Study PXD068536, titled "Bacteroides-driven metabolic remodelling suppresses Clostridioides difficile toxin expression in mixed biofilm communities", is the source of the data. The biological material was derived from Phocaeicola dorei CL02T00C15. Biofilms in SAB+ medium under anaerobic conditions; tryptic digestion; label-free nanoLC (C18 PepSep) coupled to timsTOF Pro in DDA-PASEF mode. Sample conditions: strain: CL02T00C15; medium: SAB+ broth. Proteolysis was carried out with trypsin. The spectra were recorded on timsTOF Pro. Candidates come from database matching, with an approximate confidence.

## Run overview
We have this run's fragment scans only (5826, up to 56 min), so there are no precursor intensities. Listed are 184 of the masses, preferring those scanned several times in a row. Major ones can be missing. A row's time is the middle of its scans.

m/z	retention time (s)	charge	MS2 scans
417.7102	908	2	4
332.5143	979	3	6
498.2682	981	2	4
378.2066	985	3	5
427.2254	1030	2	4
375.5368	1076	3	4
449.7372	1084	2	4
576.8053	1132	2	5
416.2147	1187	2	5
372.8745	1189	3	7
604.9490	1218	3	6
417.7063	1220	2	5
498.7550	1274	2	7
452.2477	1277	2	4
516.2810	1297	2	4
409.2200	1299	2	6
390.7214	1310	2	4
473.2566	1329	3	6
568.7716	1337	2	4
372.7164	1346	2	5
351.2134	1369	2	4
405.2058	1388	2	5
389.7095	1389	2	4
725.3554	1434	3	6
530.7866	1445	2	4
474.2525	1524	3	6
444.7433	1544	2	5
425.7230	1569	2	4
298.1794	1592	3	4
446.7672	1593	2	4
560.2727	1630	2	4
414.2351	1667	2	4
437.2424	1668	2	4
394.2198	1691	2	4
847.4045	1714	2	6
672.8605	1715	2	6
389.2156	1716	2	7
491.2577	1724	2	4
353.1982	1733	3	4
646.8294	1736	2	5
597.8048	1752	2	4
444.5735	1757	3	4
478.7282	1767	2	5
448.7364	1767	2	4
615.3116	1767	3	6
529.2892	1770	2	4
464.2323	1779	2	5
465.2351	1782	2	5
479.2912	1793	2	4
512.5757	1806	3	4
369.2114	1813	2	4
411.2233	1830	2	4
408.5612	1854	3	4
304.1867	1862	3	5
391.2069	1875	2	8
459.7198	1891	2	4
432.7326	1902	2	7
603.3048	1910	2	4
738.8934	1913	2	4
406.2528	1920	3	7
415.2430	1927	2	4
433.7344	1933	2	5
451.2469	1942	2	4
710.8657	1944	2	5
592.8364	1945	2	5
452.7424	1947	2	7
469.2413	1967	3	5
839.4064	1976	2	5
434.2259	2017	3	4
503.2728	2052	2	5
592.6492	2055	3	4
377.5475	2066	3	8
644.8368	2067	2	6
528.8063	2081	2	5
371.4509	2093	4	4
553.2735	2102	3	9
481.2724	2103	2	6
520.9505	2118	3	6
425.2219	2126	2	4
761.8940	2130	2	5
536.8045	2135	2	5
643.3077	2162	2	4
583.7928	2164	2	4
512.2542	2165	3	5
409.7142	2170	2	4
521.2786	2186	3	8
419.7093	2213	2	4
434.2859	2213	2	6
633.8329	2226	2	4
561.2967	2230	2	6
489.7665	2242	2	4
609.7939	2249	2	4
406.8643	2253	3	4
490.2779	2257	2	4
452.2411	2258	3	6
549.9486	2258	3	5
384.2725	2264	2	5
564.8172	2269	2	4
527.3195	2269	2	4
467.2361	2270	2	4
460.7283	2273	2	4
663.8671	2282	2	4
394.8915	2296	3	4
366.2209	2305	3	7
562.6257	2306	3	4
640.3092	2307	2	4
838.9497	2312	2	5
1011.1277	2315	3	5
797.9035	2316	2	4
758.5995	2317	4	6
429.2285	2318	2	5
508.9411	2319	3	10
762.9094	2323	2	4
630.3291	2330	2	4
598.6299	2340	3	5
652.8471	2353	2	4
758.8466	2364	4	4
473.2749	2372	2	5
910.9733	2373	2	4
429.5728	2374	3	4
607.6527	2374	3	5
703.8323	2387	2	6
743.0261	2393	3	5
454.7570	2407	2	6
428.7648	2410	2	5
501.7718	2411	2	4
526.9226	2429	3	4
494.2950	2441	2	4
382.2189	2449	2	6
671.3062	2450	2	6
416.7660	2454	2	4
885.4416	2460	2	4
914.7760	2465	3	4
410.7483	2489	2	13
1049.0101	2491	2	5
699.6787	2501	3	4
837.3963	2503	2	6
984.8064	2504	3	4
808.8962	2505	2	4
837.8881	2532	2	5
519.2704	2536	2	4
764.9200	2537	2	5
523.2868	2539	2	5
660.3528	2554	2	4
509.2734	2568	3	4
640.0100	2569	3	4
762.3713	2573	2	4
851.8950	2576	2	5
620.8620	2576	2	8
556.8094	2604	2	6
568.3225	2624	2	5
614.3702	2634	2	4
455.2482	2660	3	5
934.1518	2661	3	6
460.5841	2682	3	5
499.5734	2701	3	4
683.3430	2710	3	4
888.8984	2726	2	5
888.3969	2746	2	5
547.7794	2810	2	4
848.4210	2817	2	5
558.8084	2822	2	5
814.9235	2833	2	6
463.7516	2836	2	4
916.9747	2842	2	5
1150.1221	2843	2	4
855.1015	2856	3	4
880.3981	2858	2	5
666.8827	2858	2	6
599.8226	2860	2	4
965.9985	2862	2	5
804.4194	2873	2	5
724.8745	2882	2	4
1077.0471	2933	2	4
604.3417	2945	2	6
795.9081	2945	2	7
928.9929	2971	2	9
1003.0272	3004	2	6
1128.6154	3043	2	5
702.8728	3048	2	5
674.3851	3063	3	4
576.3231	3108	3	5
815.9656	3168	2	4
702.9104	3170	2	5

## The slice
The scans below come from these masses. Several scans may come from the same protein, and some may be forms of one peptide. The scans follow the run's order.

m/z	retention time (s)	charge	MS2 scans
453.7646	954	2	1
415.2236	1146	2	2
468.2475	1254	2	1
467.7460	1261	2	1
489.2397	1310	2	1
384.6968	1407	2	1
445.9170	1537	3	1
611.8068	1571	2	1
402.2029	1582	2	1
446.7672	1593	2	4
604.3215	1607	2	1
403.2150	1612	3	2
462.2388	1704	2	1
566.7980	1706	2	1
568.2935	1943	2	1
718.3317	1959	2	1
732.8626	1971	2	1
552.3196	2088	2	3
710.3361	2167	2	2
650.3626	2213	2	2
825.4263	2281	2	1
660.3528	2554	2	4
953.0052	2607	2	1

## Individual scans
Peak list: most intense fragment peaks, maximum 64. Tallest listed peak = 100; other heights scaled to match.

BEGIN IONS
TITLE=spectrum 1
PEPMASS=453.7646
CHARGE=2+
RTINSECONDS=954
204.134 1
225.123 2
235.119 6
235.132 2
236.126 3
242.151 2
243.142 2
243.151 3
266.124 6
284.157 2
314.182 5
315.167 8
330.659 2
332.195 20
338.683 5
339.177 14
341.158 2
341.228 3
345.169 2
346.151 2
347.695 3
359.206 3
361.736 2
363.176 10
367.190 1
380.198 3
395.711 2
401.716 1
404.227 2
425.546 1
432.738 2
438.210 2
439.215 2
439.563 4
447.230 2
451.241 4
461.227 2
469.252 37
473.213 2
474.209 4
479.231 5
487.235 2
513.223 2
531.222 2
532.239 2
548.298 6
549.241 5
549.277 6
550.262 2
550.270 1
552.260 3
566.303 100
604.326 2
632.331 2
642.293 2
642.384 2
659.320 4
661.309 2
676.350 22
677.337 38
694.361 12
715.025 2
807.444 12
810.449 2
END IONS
Ranked matches:
1. VLQPHQGK - 99%
Source protein: Peptidylprolyl isomerase (CE91St7_28720, A0A076IK43)
Fragment matches: y2 +GK at 204.134, y3 +Q at 332.195, y4 +H at 469.252, y4(2+) at 235.132, y5 +P at 566.303, y6 +Q at 694.361, y7 +L at 807.444, y7(2+) at 404.227, y3-H2O at 314.182, y3-NH3 at 315.167, y4-H2O at 451.241, y5-NH3 at 549.277, y6-NH3 at 677.337, y7-NH3(2+) at 395.711, int PH at 235.119, int LQ at 242.151, int HQ at 266.124, int QPH at 363.176

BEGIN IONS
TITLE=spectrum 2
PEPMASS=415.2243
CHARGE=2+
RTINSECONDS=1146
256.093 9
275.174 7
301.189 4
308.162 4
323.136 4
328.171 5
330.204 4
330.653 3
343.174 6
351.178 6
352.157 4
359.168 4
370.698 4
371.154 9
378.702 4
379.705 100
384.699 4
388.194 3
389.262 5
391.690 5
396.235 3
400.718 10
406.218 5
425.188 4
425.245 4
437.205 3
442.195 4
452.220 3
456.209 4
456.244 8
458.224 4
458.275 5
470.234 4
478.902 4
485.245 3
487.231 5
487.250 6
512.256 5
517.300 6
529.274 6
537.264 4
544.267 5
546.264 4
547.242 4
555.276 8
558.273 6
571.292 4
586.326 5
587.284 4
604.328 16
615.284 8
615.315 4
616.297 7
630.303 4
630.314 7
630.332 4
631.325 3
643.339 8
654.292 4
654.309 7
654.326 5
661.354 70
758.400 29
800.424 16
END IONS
Ranked matches:
1. APGSEIAGK - 99%
Source protein: Phosphate acetyltransferase (pta, A0AAP2H308)
Fragment matches: y3 +AGK at 275.174, y5 +EI at 517.300, y6 +S at 604.328, y7 +G at 661.354, y8 +P at 758.400, y8(2+) at 379.705, b5 at 442.195, b6 +I at 555.276, y6-H2O at 586.326, y7-H2O at 643.339, y8-H2O(2+) at 370.698, b6-H2O at 537.264, parent-H2O(2+) at 406.218, int PGSE at 371.154

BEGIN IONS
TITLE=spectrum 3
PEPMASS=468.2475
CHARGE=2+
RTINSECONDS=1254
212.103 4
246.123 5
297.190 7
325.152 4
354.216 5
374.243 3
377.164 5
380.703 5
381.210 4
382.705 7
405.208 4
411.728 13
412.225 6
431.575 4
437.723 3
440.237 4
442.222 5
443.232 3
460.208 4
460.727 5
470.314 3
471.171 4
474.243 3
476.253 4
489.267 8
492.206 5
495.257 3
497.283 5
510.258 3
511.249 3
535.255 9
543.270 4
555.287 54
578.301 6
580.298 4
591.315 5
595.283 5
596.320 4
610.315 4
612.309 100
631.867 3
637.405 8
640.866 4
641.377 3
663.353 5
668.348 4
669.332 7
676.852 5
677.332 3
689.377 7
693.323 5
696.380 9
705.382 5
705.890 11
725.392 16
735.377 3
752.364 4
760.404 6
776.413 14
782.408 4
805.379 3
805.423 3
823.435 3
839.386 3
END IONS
Ranked matches:
1. SASSIDQVK selected as M+1 - 65%
Source protein: Peptidylprolyl isomerase (CE91St7_28720, A0A076IK43), if the peptide is right
Fragment matches: y3 +QVK at 374.243, y4 +D at 489.267, y6 +SI at 689.377, y7 +S at 776.413

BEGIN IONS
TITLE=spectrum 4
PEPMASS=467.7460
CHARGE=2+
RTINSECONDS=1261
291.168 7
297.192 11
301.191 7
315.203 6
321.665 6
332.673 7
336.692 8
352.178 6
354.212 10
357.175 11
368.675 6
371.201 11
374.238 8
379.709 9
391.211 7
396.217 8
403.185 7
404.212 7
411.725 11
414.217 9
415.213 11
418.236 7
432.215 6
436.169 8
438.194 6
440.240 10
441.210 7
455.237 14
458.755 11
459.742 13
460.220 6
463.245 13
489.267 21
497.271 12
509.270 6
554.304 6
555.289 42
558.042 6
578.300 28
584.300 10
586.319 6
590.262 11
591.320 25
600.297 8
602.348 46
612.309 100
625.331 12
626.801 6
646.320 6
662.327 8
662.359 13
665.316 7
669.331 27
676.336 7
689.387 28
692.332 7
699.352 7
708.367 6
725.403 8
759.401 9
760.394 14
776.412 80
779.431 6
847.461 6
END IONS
Ranked matches:
1. SASSIDQVK - 99%
Source protein: Peptidylprolyl isomerase (CE91St7_28720, A0A076IK43)
Fragment matches: y3 +QVK at 374.238, y4 +D at 489.267, y5 +I at 602.348, y6 +S at 689.387, y7 +S at 776.412, y8 +A at 847.461, y7-NH3 at 759.401, y7-H2O(2+) at 379.709, int IDQ at 357.175, int SSID at 403.185

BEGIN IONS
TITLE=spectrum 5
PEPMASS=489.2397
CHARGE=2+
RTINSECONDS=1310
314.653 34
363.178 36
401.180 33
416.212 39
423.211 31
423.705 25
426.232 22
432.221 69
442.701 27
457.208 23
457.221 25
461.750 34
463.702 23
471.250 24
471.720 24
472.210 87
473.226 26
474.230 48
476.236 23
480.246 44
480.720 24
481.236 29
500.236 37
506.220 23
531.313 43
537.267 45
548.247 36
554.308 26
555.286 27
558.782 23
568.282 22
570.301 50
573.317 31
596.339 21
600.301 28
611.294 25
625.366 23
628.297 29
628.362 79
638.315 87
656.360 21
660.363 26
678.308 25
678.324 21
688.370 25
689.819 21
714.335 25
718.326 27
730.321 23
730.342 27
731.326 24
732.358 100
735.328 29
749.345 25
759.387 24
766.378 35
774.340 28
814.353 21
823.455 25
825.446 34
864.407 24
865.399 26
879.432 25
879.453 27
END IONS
Ranked matches:
1. NPQTGAFDK - 99%
Source protein: Peptidylprolyl isomerase (CE91St7_28720, A0A076IK43)
Fragment matches: y4 at 480.246, y5 +G at 537.267, y6 +T at 638.315, y7 +Q at 766.378, y8(2+) +P at 432.221, y7-NH3 at 749.345, y8-H2O(2+) at 423.211, y8-NH3(2+) at 423.705, parent-NH3(2+) at 480.720

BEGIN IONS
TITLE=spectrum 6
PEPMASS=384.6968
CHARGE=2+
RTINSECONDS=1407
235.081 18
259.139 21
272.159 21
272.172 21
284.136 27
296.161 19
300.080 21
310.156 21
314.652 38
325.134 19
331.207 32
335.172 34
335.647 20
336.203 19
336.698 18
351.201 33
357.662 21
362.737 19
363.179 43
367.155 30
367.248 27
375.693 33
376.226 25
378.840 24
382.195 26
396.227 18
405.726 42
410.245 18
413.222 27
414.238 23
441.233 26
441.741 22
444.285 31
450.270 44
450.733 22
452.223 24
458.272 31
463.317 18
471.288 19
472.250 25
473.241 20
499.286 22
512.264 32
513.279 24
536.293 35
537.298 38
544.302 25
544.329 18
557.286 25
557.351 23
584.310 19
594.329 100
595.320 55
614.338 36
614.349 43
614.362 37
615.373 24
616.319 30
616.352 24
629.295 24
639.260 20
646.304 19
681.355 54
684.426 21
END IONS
Ranked matches:
1. SSGSVFGK - 99%
Source protein: Uncharacterized protein (FSA04_21615, A0A5C6KWR8)
Fragment matches: y3 +FGK at 351.201, y4 +V at 450.270, y5 +S at 537.298, y6 +G at 594.329, y7 +S at 681.355, parent-H2O(2+) at 375.693

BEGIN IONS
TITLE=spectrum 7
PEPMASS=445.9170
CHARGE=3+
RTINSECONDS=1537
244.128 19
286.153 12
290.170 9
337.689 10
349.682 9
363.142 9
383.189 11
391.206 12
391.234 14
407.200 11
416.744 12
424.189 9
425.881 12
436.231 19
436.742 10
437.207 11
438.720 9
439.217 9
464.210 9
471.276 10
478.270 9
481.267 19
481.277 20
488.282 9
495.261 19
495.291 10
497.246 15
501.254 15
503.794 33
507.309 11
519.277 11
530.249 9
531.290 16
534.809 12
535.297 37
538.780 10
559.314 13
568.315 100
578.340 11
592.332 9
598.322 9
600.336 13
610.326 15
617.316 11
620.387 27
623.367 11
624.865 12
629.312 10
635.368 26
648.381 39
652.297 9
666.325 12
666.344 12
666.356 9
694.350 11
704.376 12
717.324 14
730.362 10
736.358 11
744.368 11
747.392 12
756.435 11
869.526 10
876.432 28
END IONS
Ranked matches:
1. SLEHIRPENIK - 99%
Source protein: SusC/RagA family TonB-linked outer membrane protein (FSA04_05910, A0A5C6LBG9)
Fragment matches: y5 at 600.336, y6 +R at 756.435, y7 +I at 869.526, y8(2+) +H at 503.794, y9(2+) +E at 568.315, y10(2+) +L at 624.865, b9(2+) at 538.780, y9-H2O(2+) at 559.314, int RPEN at 497.246

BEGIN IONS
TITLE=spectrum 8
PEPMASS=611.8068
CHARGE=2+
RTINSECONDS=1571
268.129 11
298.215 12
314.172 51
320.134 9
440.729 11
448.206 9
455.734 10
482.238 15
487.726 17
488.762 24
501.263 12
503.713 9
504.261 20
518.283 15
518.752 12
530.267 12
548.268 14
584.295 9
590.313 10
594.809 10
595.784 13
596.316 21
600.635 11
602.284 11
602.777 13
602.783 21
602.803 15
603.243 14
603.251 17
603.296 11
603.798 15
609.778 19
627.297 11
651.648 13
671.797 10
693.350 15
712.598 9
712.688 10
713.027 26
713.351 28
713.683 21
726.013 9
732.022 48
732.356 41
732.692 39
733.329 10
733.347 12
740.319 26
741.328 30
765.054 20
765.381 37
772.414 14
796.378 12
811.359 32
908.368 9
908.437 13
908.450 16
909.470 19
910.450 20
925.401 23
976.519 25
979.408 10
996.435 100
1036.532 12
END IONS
Ranked matches:
1. IIANAEESGYR - 99%
Source protein: Peptidylprolyl isomerase (CE91St7_28720, A0A076IK43)
Fragment matches: y4 at 482.238, y6 +EE at 740.319, y7 +A at 811.359, y8 +N at 925.401, y9 +A at 996.435, b3 +IIA at 298.215, y8-NH3 at 908.368, y9-NH3 at 979.408, parent-H2O(2+) at 602.803, parent-NH3(2+) at 603.296, parent-NH3(2+) iso1 at 603.798

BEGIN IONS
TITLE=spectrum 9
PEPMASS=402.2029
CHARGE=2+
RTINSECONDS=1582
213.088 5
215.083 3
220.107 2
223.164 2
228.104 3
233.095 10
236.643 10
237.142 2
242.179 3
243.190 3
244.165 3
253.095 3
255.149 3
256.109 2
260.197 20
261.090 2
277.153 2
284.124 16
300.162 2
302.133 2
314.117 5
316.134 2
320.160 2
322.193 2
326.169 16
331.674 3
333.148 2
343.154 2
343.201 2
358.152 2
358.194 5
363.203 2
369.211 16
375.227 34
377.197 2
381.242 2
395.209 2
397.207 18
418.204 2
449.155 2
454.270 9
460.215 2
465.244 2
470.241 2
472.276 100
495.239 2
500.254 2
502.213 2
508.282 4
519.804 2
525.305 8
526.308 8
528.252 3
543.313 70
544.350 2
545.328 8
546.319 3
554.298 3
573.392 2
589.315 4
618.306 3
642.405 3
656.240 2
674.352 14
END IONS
Ranked matches:
1. EMAPDLK - 99%
Source protein: Phosphate acetyltransferase (pta, A0AAP2H308)
Fragment matches: y2 +LK at 260.197, y3 +D at 375.227, y4 +P at 472.276, y4(2+) at 236.643, y5 +A at 543.313, y6 +M at 674.352, b2 +EM at 261.090, y3-NH3 at 358.194, y4-H2O at 454.270, y5-H2O at 525.305, b3-H2O at 314.117, a2 at 233.095, int PD at 213.088, int APD at 284.124, int PDL at 326.169, int APDL at 397.207

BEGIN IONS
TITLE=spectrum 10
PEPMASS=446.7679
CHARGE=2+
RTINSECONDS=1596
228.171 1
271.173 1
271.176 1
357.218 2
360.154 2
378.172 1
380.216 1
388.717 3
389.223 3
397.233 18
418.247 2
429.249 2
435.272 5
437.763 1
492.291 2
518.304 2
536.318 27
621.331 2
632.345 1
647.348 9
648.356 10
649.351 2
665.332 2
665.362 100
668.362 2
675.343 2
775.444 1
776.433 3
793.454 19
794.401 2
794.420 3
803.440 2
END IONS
Ranked matches: no peptide assigned

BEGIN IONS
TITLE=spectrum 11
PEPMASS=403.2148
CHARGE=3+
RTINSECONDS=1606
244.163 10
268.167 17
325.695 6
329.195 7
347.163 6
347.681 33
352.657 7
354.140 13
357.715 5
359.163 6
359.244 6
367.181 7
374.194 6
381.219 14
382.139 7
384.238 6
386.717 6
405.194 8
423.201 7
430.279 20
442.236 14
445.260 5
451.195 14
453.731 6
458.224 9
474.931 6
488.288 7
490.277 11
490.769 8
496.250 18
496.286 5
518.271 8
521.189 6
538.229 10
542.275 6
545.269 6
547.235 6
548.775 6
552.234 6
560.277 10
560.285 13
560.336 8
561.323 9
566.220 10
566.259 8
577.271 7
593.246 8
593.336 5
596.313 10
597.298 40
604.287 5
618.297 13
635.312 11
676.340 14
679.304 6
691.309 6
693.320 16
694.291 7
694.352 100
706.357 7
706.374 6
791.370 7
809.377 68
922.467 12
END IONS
Ranked matches:
1. ATIIDPTDHPK - 99%
Source protein: Phosphate acetyltransferase (pta, A0AAP2H308)
Fragment matches: y2 +PK at 244.163, y3 +H at 381.219, y4 +D at 496.250, y5 +T at 597.298, y6 +P at 694.352, y6(2+) at 347.681, y7 +D at 809.377, y7(2+) at 405.194, y8 +I at 922.467, y9(2+) +I at 518.271, y6-H2O at 676.340, y7-H2O at 791.370, y10-NH3(2+) at 560.285, b3-H2O at 268.167, b5-H2O at 496.286, b6-H2O at 593.336, int TDH at 354.140, int PTDH at 451.195

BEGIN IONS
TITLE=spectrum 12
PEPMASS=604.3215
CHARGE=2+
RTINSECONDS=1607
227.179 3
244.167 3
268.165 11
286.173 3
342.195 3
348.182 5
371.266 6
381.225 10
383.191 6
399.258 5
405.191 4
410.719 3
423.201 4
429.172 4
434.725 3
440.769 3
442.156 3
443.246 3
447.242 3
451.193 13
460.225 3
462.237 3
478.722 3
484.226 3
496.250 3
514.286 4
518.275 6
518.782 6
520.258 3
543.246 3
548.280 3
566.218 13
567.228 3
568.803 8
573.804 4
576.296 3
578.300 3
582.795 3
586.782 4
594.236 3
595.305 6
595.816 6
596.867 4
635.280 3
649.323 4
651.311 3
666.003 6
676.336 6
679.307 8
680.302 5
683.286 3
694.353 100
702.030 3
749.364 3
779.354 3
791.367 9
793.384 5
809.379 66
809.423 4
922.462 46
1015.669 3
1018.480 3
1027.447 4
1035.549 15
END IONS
Same neutral mass as scan 11, at another charge and at about the same time. The peaks in common include scan 11's y2, y3, y4, y6, y7, y7(2+), y8 and y9(2+).
Ranked matches:
1. ATIIDPTDHPK - 99%
Source protein: Phosphate acetyltransferase (pta, A0AAP2H308)
Fragment matches: y2 +PK at 244.167, y3 +H at 381.225, y4 +D at 496.250, y6 +PT at 694.353, y7 +D at 809.379, y7(2+) at 405.191, y8 +I at 922.462, y9 +I at 1035.549, y9(2+) at 518.275, y10(2+) +T at 568.803, b3 +ATI at 286.173, b4 +I at 399.258, b5 +D at 514.286, y6-H2O at 676.336, y7-H2O at 791.367, b3-H2O at 268.165, a4 at 371.266, parent-H2O(2+) at 595.305, parent-NH3(2+) at 595.816, int TIID at 443.246, int PTDH at 451.193

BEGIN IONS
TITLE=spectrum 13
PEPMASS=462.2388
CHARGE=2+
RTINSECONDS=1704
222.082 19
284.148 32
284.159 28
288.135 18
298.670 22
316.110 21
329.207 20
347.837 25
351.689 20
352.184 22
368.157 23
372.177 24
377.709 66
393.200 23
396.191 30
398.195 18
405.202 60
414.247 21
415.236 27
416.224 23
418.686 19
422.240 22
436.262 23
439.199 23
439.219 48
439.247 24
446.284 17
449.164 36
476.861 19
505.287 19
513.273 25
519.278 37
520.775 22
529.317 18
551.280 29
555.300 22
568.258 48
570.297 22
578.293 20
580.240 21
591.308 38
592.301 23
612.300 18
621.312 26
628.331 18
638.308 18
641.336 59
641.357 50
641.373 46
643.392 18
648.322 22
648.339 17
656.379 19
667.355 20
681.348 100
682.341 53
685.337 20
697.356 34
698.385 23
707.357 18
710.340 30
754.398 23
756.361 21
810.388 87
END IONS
Ranked matches:
1. LEELYEK - 95%
Source protein: Glutathione peroxidase (RVH45_00745, A0AAE4RZX1)
Fragment matches: y3 +YEK at 439.219, y5 +EL at 681.348, y6 +E at 810.388, b3 +LEE at 372.177, b5 +LY at 648.322

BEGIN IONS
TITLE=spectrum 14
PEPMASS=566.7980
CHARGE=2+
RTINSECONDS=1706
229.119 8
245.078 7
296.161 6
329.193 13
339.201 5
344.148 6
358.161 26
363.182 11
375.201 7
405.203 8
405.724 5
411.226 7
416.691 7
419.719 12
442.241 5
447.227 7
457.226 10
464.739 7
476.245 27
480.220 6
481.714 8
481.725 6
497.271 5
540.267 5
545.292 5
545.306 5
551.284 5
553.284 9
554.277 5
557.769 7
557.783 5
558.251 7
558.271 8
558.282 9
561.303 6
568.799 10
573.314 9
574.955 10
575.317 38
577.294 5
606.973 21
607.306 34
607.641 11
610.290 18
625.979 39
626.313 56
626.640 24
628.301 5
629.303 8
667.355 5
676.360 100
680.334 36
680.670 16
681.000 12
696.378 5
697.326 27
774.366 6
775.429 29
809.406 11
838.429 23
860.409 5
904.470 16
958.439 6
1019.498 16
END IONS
Ranked matches:
1. IDEVTVTAER - 99%
Source protein: TonB-dependent receptor (DWW04_14095, A0A412Z3U8)
Fragment matches: y3 +AER at 375.201, y4 +T at 476.245, y5 +V at 575.317, y6 +T at 676.360, y7 +V at 775.429, y8 +E at 904.470, y9 +D at 1019.498, b2 +ID at 229.119, b3 +E at 358.161, b4 +V at 457.226, b5 +T at 558.282, b5-H2O at 540.267, parent-H2O(2+) at 557.783

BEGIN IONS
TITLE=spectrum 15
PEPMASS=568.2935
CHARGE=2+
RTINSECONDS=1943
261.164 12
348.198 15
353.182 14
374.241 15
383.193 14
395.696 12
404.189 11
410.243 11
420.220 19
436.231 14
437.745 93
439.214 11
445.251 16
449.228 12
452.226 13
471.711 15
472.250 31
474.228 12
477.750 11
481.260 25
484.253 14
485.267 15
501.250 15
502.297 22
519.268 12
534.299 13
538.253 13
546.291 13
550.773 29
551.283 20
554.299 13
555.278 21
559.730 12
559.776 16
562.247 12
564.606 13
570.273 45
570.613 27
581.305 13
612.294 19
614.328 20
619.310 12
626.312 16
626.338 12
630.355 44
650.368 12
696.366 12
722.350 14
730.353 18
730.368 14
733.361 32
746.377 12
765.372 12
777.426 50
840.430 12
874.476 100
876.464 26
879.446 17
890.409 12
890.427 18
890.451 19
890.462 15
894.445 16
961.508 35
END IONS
Ranked matches:
1. SSSPFQQLNK - 99%
Source protein: TonB-dependent receptor (DWW04_14095, A0A412Z3U8)
Fragment matches: y3 +LNK at 374.241, y4 +Q at 502.297, y5 +Q at 630.355, y6 +F at 777.426, y7 +P at 874.476, y7(2+) at 437.745, y8 +S at 961.508, y8(2+) at 481.260, y4-NH3 at 485.267, y8-H2O(2+) at 472.250, parent-NH3(2+) at 559.776, int QQLN at 484.253, int PFQQL at 614.328

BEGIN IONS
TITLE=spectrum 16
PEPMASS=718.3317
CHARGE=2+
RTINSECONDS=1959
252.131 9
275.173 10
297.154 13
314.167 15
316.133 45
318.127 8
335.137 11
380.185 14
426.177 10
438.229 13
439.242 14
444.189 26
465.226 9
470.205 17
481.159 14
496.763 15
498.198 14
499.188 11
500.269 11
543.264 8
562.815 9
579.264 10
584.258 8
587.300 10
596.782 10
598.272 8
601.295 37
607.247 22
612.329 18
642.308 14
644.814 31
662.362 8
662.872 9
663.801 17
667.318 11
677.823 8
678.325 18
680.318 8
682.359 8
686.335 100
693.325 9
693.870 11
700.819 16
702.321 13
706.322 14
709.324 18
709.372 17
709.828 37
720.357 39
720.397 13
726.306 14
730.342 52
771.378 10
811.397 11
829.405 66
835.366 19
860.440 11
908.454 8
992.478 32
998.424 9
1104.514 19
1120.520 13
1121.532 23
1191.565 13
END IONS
Ranked matches:
1. M(ox)PAQYVEYYQK - 99%
Source protein: Peptidylprolyl isomerase (CE91St7_28720, A0A076IK43)
Fragment matches: y2 +QK at 275.173, y3 +Y at 438.229, y4 +Y at 601.295, y5 +E at 730.342, y6 +V at 829.405, y7 +Y at 992.478, y8 +Q at 1120.520, y9 +A at 1191.565, y10(2+) +P at 644.814, b3 +M(ox)PA at 316.133, b4 +Q at 444.189, b5 +Y at 607.247, b6 +V at 706.322, b7 +E at 835.366, b8 +Y at 998.424, y6-H2O at 811.397, b4-H2O at 426.177, a6 at 678.325, parent-CH4SO(2+) at 686.335, parent-H2O(2+) at 709.324, parent-NH3(2+) at 709.828, int PAQ at 297.154

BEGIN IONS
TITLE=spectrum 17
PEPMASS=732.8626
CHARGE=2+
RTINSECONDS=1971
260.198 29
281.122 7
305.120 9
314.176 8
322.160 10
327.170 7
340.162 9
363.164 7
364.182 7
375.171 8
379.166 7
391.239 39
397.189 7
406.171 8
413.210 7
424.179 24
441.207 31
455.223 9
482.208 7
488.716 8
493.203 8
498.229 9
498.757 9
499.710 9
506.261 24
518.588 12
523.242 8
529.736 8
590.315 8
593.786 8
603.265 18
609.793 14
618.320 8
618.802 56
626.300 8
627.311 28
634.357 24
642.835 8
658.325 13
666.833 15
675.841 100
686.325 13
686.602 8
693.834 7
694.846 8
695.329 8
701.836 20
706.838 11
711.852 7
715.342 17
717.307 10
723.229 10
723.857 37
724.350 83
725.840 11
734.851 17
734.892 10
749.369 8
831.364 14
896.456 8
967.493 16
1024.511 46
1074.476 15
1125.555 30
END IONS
Against scan 5, this peptide measures about 487.25 Da heavier. Shifted by that mass, divided by the ion's charge: scan 5's y4 to 967.493 (y8 here), y5 to 1024.511 (y9 here), y6 to 1125.555 (y10 here), y8(2+) to 675.841 (y12(2+) here).
Ranked matches:
1. NPQTGAFDKDMLK - 99%
Source protein: Peptidylprolyl isomerase (CE91St7_28720, A0A076IK43)
Fragment matches: y2 +LK at 260.198, y3 +M at 391.239, y4 +D at 506.261, y5 +K at 634.357, y7 +FD at 896.456, y8 +A at 967.493, y9 +G at 1024.511, y10 +T at 1125.555, y11(2+) +Q at 627.311, y12(2+) +P at 675.841, b3 +NPQ at 340.162, b4 +T at 441.207, b5 +G at 498.229, b8 +AFD at 831.364, b10 +KD at 1074.476, b11(2+) +M at 603.265, y11-NH3(2+) at 618.802, y12-H2O(2+) at 666.833, b4-NH3 at 424.179, parent-H2O(2+) at 723.857, parent-NH3(2+) at 724.350, int KDM at 375.171, int PQTGA at 455.223

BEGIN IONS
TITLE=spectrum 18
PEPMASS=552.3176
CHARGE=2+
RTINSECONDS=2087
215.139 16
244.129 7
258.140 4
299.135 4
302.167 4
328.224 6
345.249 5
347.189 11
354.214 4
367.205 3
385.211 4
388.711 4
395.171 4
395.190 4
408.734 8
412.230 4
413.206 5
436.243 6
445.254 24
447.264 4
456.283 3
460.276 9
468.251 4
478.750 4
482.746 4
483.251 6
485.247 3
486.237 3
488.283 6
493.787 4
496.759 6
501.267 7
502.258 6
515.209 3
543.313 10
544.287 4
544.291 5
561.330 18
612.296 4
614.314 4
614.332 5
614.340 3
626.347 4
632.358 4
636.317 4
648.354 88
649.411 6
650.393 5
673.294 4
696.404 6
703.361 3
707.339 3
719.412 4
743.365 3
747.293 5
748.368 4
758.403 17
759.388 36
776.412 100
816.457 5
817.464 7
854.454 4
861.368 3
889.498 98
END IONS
Ranked matches:
1. TLIQSTLAEK - 99%
Source protein: Peptidylprolyl isomerase (CE91St7_28720, A0A076IK43)
Fragment matches: y3 +AEK at 347.189, y4 +L at 460.276, y5 +T at 561.330, y6 +S at 648.354, y7 +Q at 776.412, y7(2+) at 388.711, y8 +I at 889.498, y8(2+) at 445.254, b2 +TL at 215.139, b3 +I at 328.224, b4 +Q at 456.283, b5 +S at 543.313, y2-H2O at 258.140, y5-NH3 at 544.291, y7-H2O at 758.403, y7-NH3 at 759.388, y8-H2O(2+) at 436.243, b6-H2O at 626.347

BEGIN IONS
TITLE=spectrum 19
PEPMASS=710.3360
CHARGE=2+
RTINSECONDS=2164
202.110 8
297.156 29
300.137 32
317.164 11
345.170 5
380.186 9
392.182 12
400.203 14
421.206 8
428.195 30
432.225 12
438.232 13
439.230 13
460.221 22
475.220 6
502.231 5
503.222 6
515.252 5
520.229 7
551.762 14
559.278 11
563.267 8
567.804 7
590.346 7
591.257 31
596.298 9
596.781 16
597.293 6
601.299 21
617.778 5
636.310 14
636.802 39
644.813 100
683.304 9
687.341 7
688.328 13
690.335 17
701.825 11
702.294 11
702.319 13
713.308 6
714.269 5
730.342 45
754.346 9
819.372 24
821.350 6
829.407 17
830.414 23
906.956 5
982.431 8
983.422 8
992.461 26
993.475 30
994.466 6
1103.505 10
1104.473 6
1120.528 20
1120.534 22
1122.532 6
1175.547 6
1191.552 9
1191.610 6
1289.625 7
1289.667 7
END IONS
Against scan 16, this peptide measures about 15.99 Da lighter. Recurring here: that scan's y3, y4, y5, y6, y7, y8, y9 and y10(2+). Moved by the same mass: that scan's b3 to 300.137, b4 to 428.195, b5 to 591.257, b6 to 690.335, b7 to 819.372.
Ranked matches:
1. MPAQYVEYYQK - 99%
Source protein: Peptidylprolyl isomerase (CE91St7_28720, A0A076IK43)
Fragment matches: y3 +YQK at 438.232, y4 +Y at 601.299, y5 +E at 730.342, y6 +V at 829.407, y7 +Y at 992.461, y8 +Q at 1120.528, y9 +A at 1191.552, y10(2+) +P at 644.813, b3 +MPA at 300.137, b4 +Q at 428.195, b5 +Y at 591.257, b6 +V at 690.335, b7 +E at 819.372, b8 +Y at 982.431, y3-NH3 at 421.206, y5-NH3 at 713.308, y8-NH3 at 1103.505, y8-H2O(2+) at 551.762, y10-NH3(2+) at 636.310, a4 at 400.203, a5 at 563.267, parent-NH3(2+) at 701.825, int PAQ at 297.156, int YVE at 392.182, int PAQY at 460.221, int PAQYVE at 688.328

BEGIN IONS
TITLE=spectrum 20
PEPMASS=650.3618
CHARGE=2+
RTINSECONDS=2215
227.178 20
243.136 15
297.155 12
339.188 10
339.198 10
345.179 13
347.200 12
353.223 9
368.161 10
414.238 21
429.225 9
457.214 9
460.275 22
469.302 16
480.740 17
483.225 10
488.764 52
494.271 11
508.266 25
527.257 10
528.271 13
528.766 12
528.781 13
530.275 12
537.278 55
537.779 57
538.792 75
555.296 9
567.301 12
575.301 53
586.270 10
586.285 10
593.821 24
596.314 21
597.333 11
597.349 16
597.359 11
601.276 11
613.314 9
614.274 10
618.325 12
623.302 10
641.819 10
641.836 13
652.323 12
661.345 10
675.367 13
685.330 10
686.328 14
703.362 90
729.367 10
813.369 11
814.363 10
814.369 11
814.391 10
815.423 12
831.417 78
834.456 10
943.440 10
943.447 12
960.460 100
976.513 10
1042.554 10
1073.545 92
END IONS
Ranked matches: not identified

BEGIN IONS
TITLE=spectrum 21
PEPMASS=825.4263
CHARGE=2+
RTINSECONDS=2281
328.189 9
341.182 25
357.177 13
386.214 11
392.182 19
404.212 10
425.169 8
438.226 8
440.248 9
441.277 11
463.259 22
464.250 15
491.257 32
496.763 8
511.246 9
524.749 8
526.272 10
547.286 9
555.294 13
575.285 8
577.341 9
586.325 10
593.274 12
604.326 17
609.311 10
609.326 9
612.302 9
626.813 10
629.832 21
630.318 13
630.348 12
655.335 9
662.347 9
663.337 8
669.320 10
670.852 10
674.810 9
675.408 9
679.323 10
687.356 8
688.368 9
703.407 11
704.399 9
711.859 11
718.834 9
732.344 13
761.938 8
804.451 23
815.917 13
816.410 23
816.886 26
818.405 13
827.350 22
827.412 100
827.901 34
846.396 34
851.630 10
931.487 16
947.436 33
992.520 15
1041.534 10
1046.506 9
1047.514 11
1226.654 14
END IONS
Ranked matches:
1. YIDVLVTPSDEDRK - 99%
Source protein: Peptidylprolyl isomerase (CE91St7_28720, A0A076IK43)
Fragment matches: y4 at 547.286, y7 +PSD at 846.396, y8 +T at 947.436, y9 +V at 1046.506, y11(2+) +VL at 629.832, y12(2+) +D at 687.356, b3 +YID at 392.182, b4 +V at 491.257, b5 +L at 604.326, b6 +V at 703.407, b7 +T at 804.451, b5-H2O at 586.325, a4 at 463.259, a6 at 675.408, parent-H2O(2+) at 816.410, int IDV at 328.189, y9 iso1 at 1047.514

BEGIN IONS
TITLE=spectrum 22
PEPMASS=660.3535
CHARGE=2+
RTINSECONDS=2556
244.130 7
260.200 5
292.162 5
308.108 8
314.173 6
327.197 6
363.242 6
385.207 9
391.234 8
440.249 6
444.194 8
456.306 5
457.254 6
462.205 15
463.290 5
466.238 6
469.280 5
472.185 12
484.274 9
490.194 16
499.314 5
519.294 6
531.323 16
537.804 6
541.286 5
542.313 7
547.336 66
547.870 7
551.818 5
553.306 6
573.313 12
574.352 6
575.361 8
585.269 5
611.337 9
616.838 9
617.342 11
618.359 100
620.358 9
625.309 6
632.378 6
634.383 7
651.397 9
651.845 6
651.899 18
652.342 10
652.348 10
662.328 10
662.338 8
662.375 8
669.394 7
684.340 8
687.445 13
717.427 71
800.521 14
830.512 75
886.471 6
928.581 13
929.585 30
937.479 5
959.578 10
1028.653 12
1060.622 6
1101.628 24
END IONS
Ranked matches: no peptide assigned
A peptide near this m/z would explain some peaks: KYVQLLNVTLK (2+), giving b3 at 391.234, b4 at 519.294, y5 at 574.352, b5 at 632.378, y6 at 687.445, y7 at 800.521, y8 at 928.581

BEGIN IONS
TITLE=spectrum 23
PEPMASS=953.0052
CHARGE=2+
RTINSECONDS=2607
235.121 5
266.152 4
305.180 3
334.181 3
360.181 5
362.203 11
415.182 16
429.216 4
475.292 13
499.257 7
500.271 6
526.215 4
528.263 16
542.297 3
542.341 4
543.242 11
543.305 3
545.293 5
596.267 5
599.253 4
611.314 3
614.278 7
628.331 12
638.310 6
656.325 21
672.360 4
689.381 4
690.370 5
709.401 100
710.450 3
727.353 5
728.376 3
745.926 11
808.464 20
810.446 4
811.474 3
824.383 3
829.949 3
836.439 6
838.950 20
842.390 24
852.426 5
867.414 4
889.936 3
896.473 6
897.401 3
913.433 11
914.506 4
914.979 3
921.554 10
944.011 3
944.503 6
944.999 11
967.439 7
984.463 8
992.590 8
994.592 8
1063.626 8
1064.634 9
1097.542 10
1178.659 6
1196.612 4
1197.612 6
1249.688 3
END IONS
Ranked matches:
1. IDGELQADAALVPHIGASK - 99%
Source protein: Phosphate acetyltransferase (pta, A0AAP2H308)
Fragment matches: y3 +ASK at 305.180, y4 +G at 362.203, y5 +I at 475.292, y7 +PH at 709.401, y8 +V at 808.464, y9 +L at 921.554, y10 +A at 992.590, y11 +A at 1063.626, y12 +D at 1178.659, y13 +A at 1249.688, y14(2+) +Q at 689.381, y15(2+) +L at 745.926, y16(2+) +E at 810.446, y17(2+) +G at 838.950, y18(2+) +D at 896.473, b4 at 415.182, b5 +L at 528.263, b6 +Q at 656.325, b7 +A at 727.353, b8 +D at 842.390, b9 +A at 913.433, b10 +A at 984.463, b11 +L at 1097.542, b12 +V at 1196.612, b17(2+) at 836.439, y17-H2O(2+) at 829.949, b6-H2O at 638.310, b8-H2O at 824.383, b10-NH3 at 967.439, a5 at 500.271, a6 at 628.331, parent-H2O(2+) at 944.011, parent-NH3(2+) at 944.503, int PH at 235.121, parent-NH3(2+) iso1 at 944.999, y11 iso1 at 1064.634, b12 iso1 at 1197.612

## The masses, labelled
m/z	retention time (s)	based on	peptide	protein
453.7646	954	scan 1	VLQPHQGK	Peptidylprolyl isomerase (A0A076IK43)
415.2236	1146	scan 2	APGSEIAGK	pta
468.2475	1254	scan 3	SASSIDQVK selected as M+1 (uncertain)	Peptidylprolyl isomerase (A0A076IK43), if the peptide is right
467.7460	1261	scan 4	SASSIDQVK	Peptidylprolyl isomerase (A0A076IK43)
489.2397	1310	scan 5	NPQTGAFDK	Peptidylprolyl isomerase (A0A076IK43)
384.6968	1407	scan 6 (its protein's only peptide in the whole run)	SSGSVFGK	Uncharacterized protein (A0A5C6KWR8) (rests on one peptide)
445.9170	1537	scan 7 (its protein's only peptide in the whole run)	SLEHIRPENIK	SusC/RagA family TonB-linked outer membrane protein (A0A5C6LBG9) (rests on one peptide)
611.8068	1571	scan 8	IIANAEESGYR	Peptidylprolyl isomerase (A0A076IK43)
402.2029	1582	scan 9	EMAPDLK	pta
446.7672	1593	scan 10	unassigned	-
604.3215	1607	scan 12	ATIIDPTDHPK	pta
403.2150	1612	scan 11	ATIIDPTDHPK	pta
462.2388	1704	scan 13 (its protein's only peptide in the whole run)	LEELYEK	Glutathione peroxidase (A0AAE4RZX1) (rests on one peptide)
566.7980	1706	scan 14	IDEVTVTAER	TonB-dependent receptor (A0A412Z3U8)
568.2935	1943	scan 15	SSSPFQQLNK	TonB-dependent receptor (A0A412Z3U8)
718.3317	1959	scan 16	M(ox)PAQYVEYYQK	Peptidylprolyl isomerase (A0A076IK43)
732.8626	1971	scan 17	NPQTGAFDKDMLK	Peptidylprolyl isomerase (A0A076IK43)
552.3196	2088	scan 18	TLIQSTLAEK	Peptidylprolyl isomerase (A0A076IK43)
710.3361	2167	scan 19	MPAQYVEYYQK	Peptidylprolyl isomerase (A0A076IK43)
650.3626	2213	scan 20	unassigned	-
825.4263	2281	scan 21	YIDVLVTPSDEDRK	Peptidylprolyl isomerase (A0A076IK43)
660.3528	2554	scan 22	unassigned	-
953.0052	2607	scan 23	IDGELQADAALVPHIGASK	pta

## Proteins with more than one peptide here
- Scans 1, 4, 5, 8, 16, 17, 18, 19 and 21: 8 peptides of Peptidylprolyl isomerase (CE91St7_28720, A0A076IK43). These scans cover residues 33-40, 133-145, 159-169, 180-189, 262-275, 497-507 and 596-604 of its 710 residues. Scan 3 may belong here too.
- Scans 2, 9, 11, 12 and 23: 4 peptides of Phosphate acetyltransferase (pta, A0AAP2H308). These scans cover residues 67-77 and 234-268 of its 337 residues.
- Scans 14 and 15: 2 peptides of TonB-dependent receptor (DWW04_14095, A0A412Z3U8). These scans cover residues 41-50 and 57-66 of its 673 residues.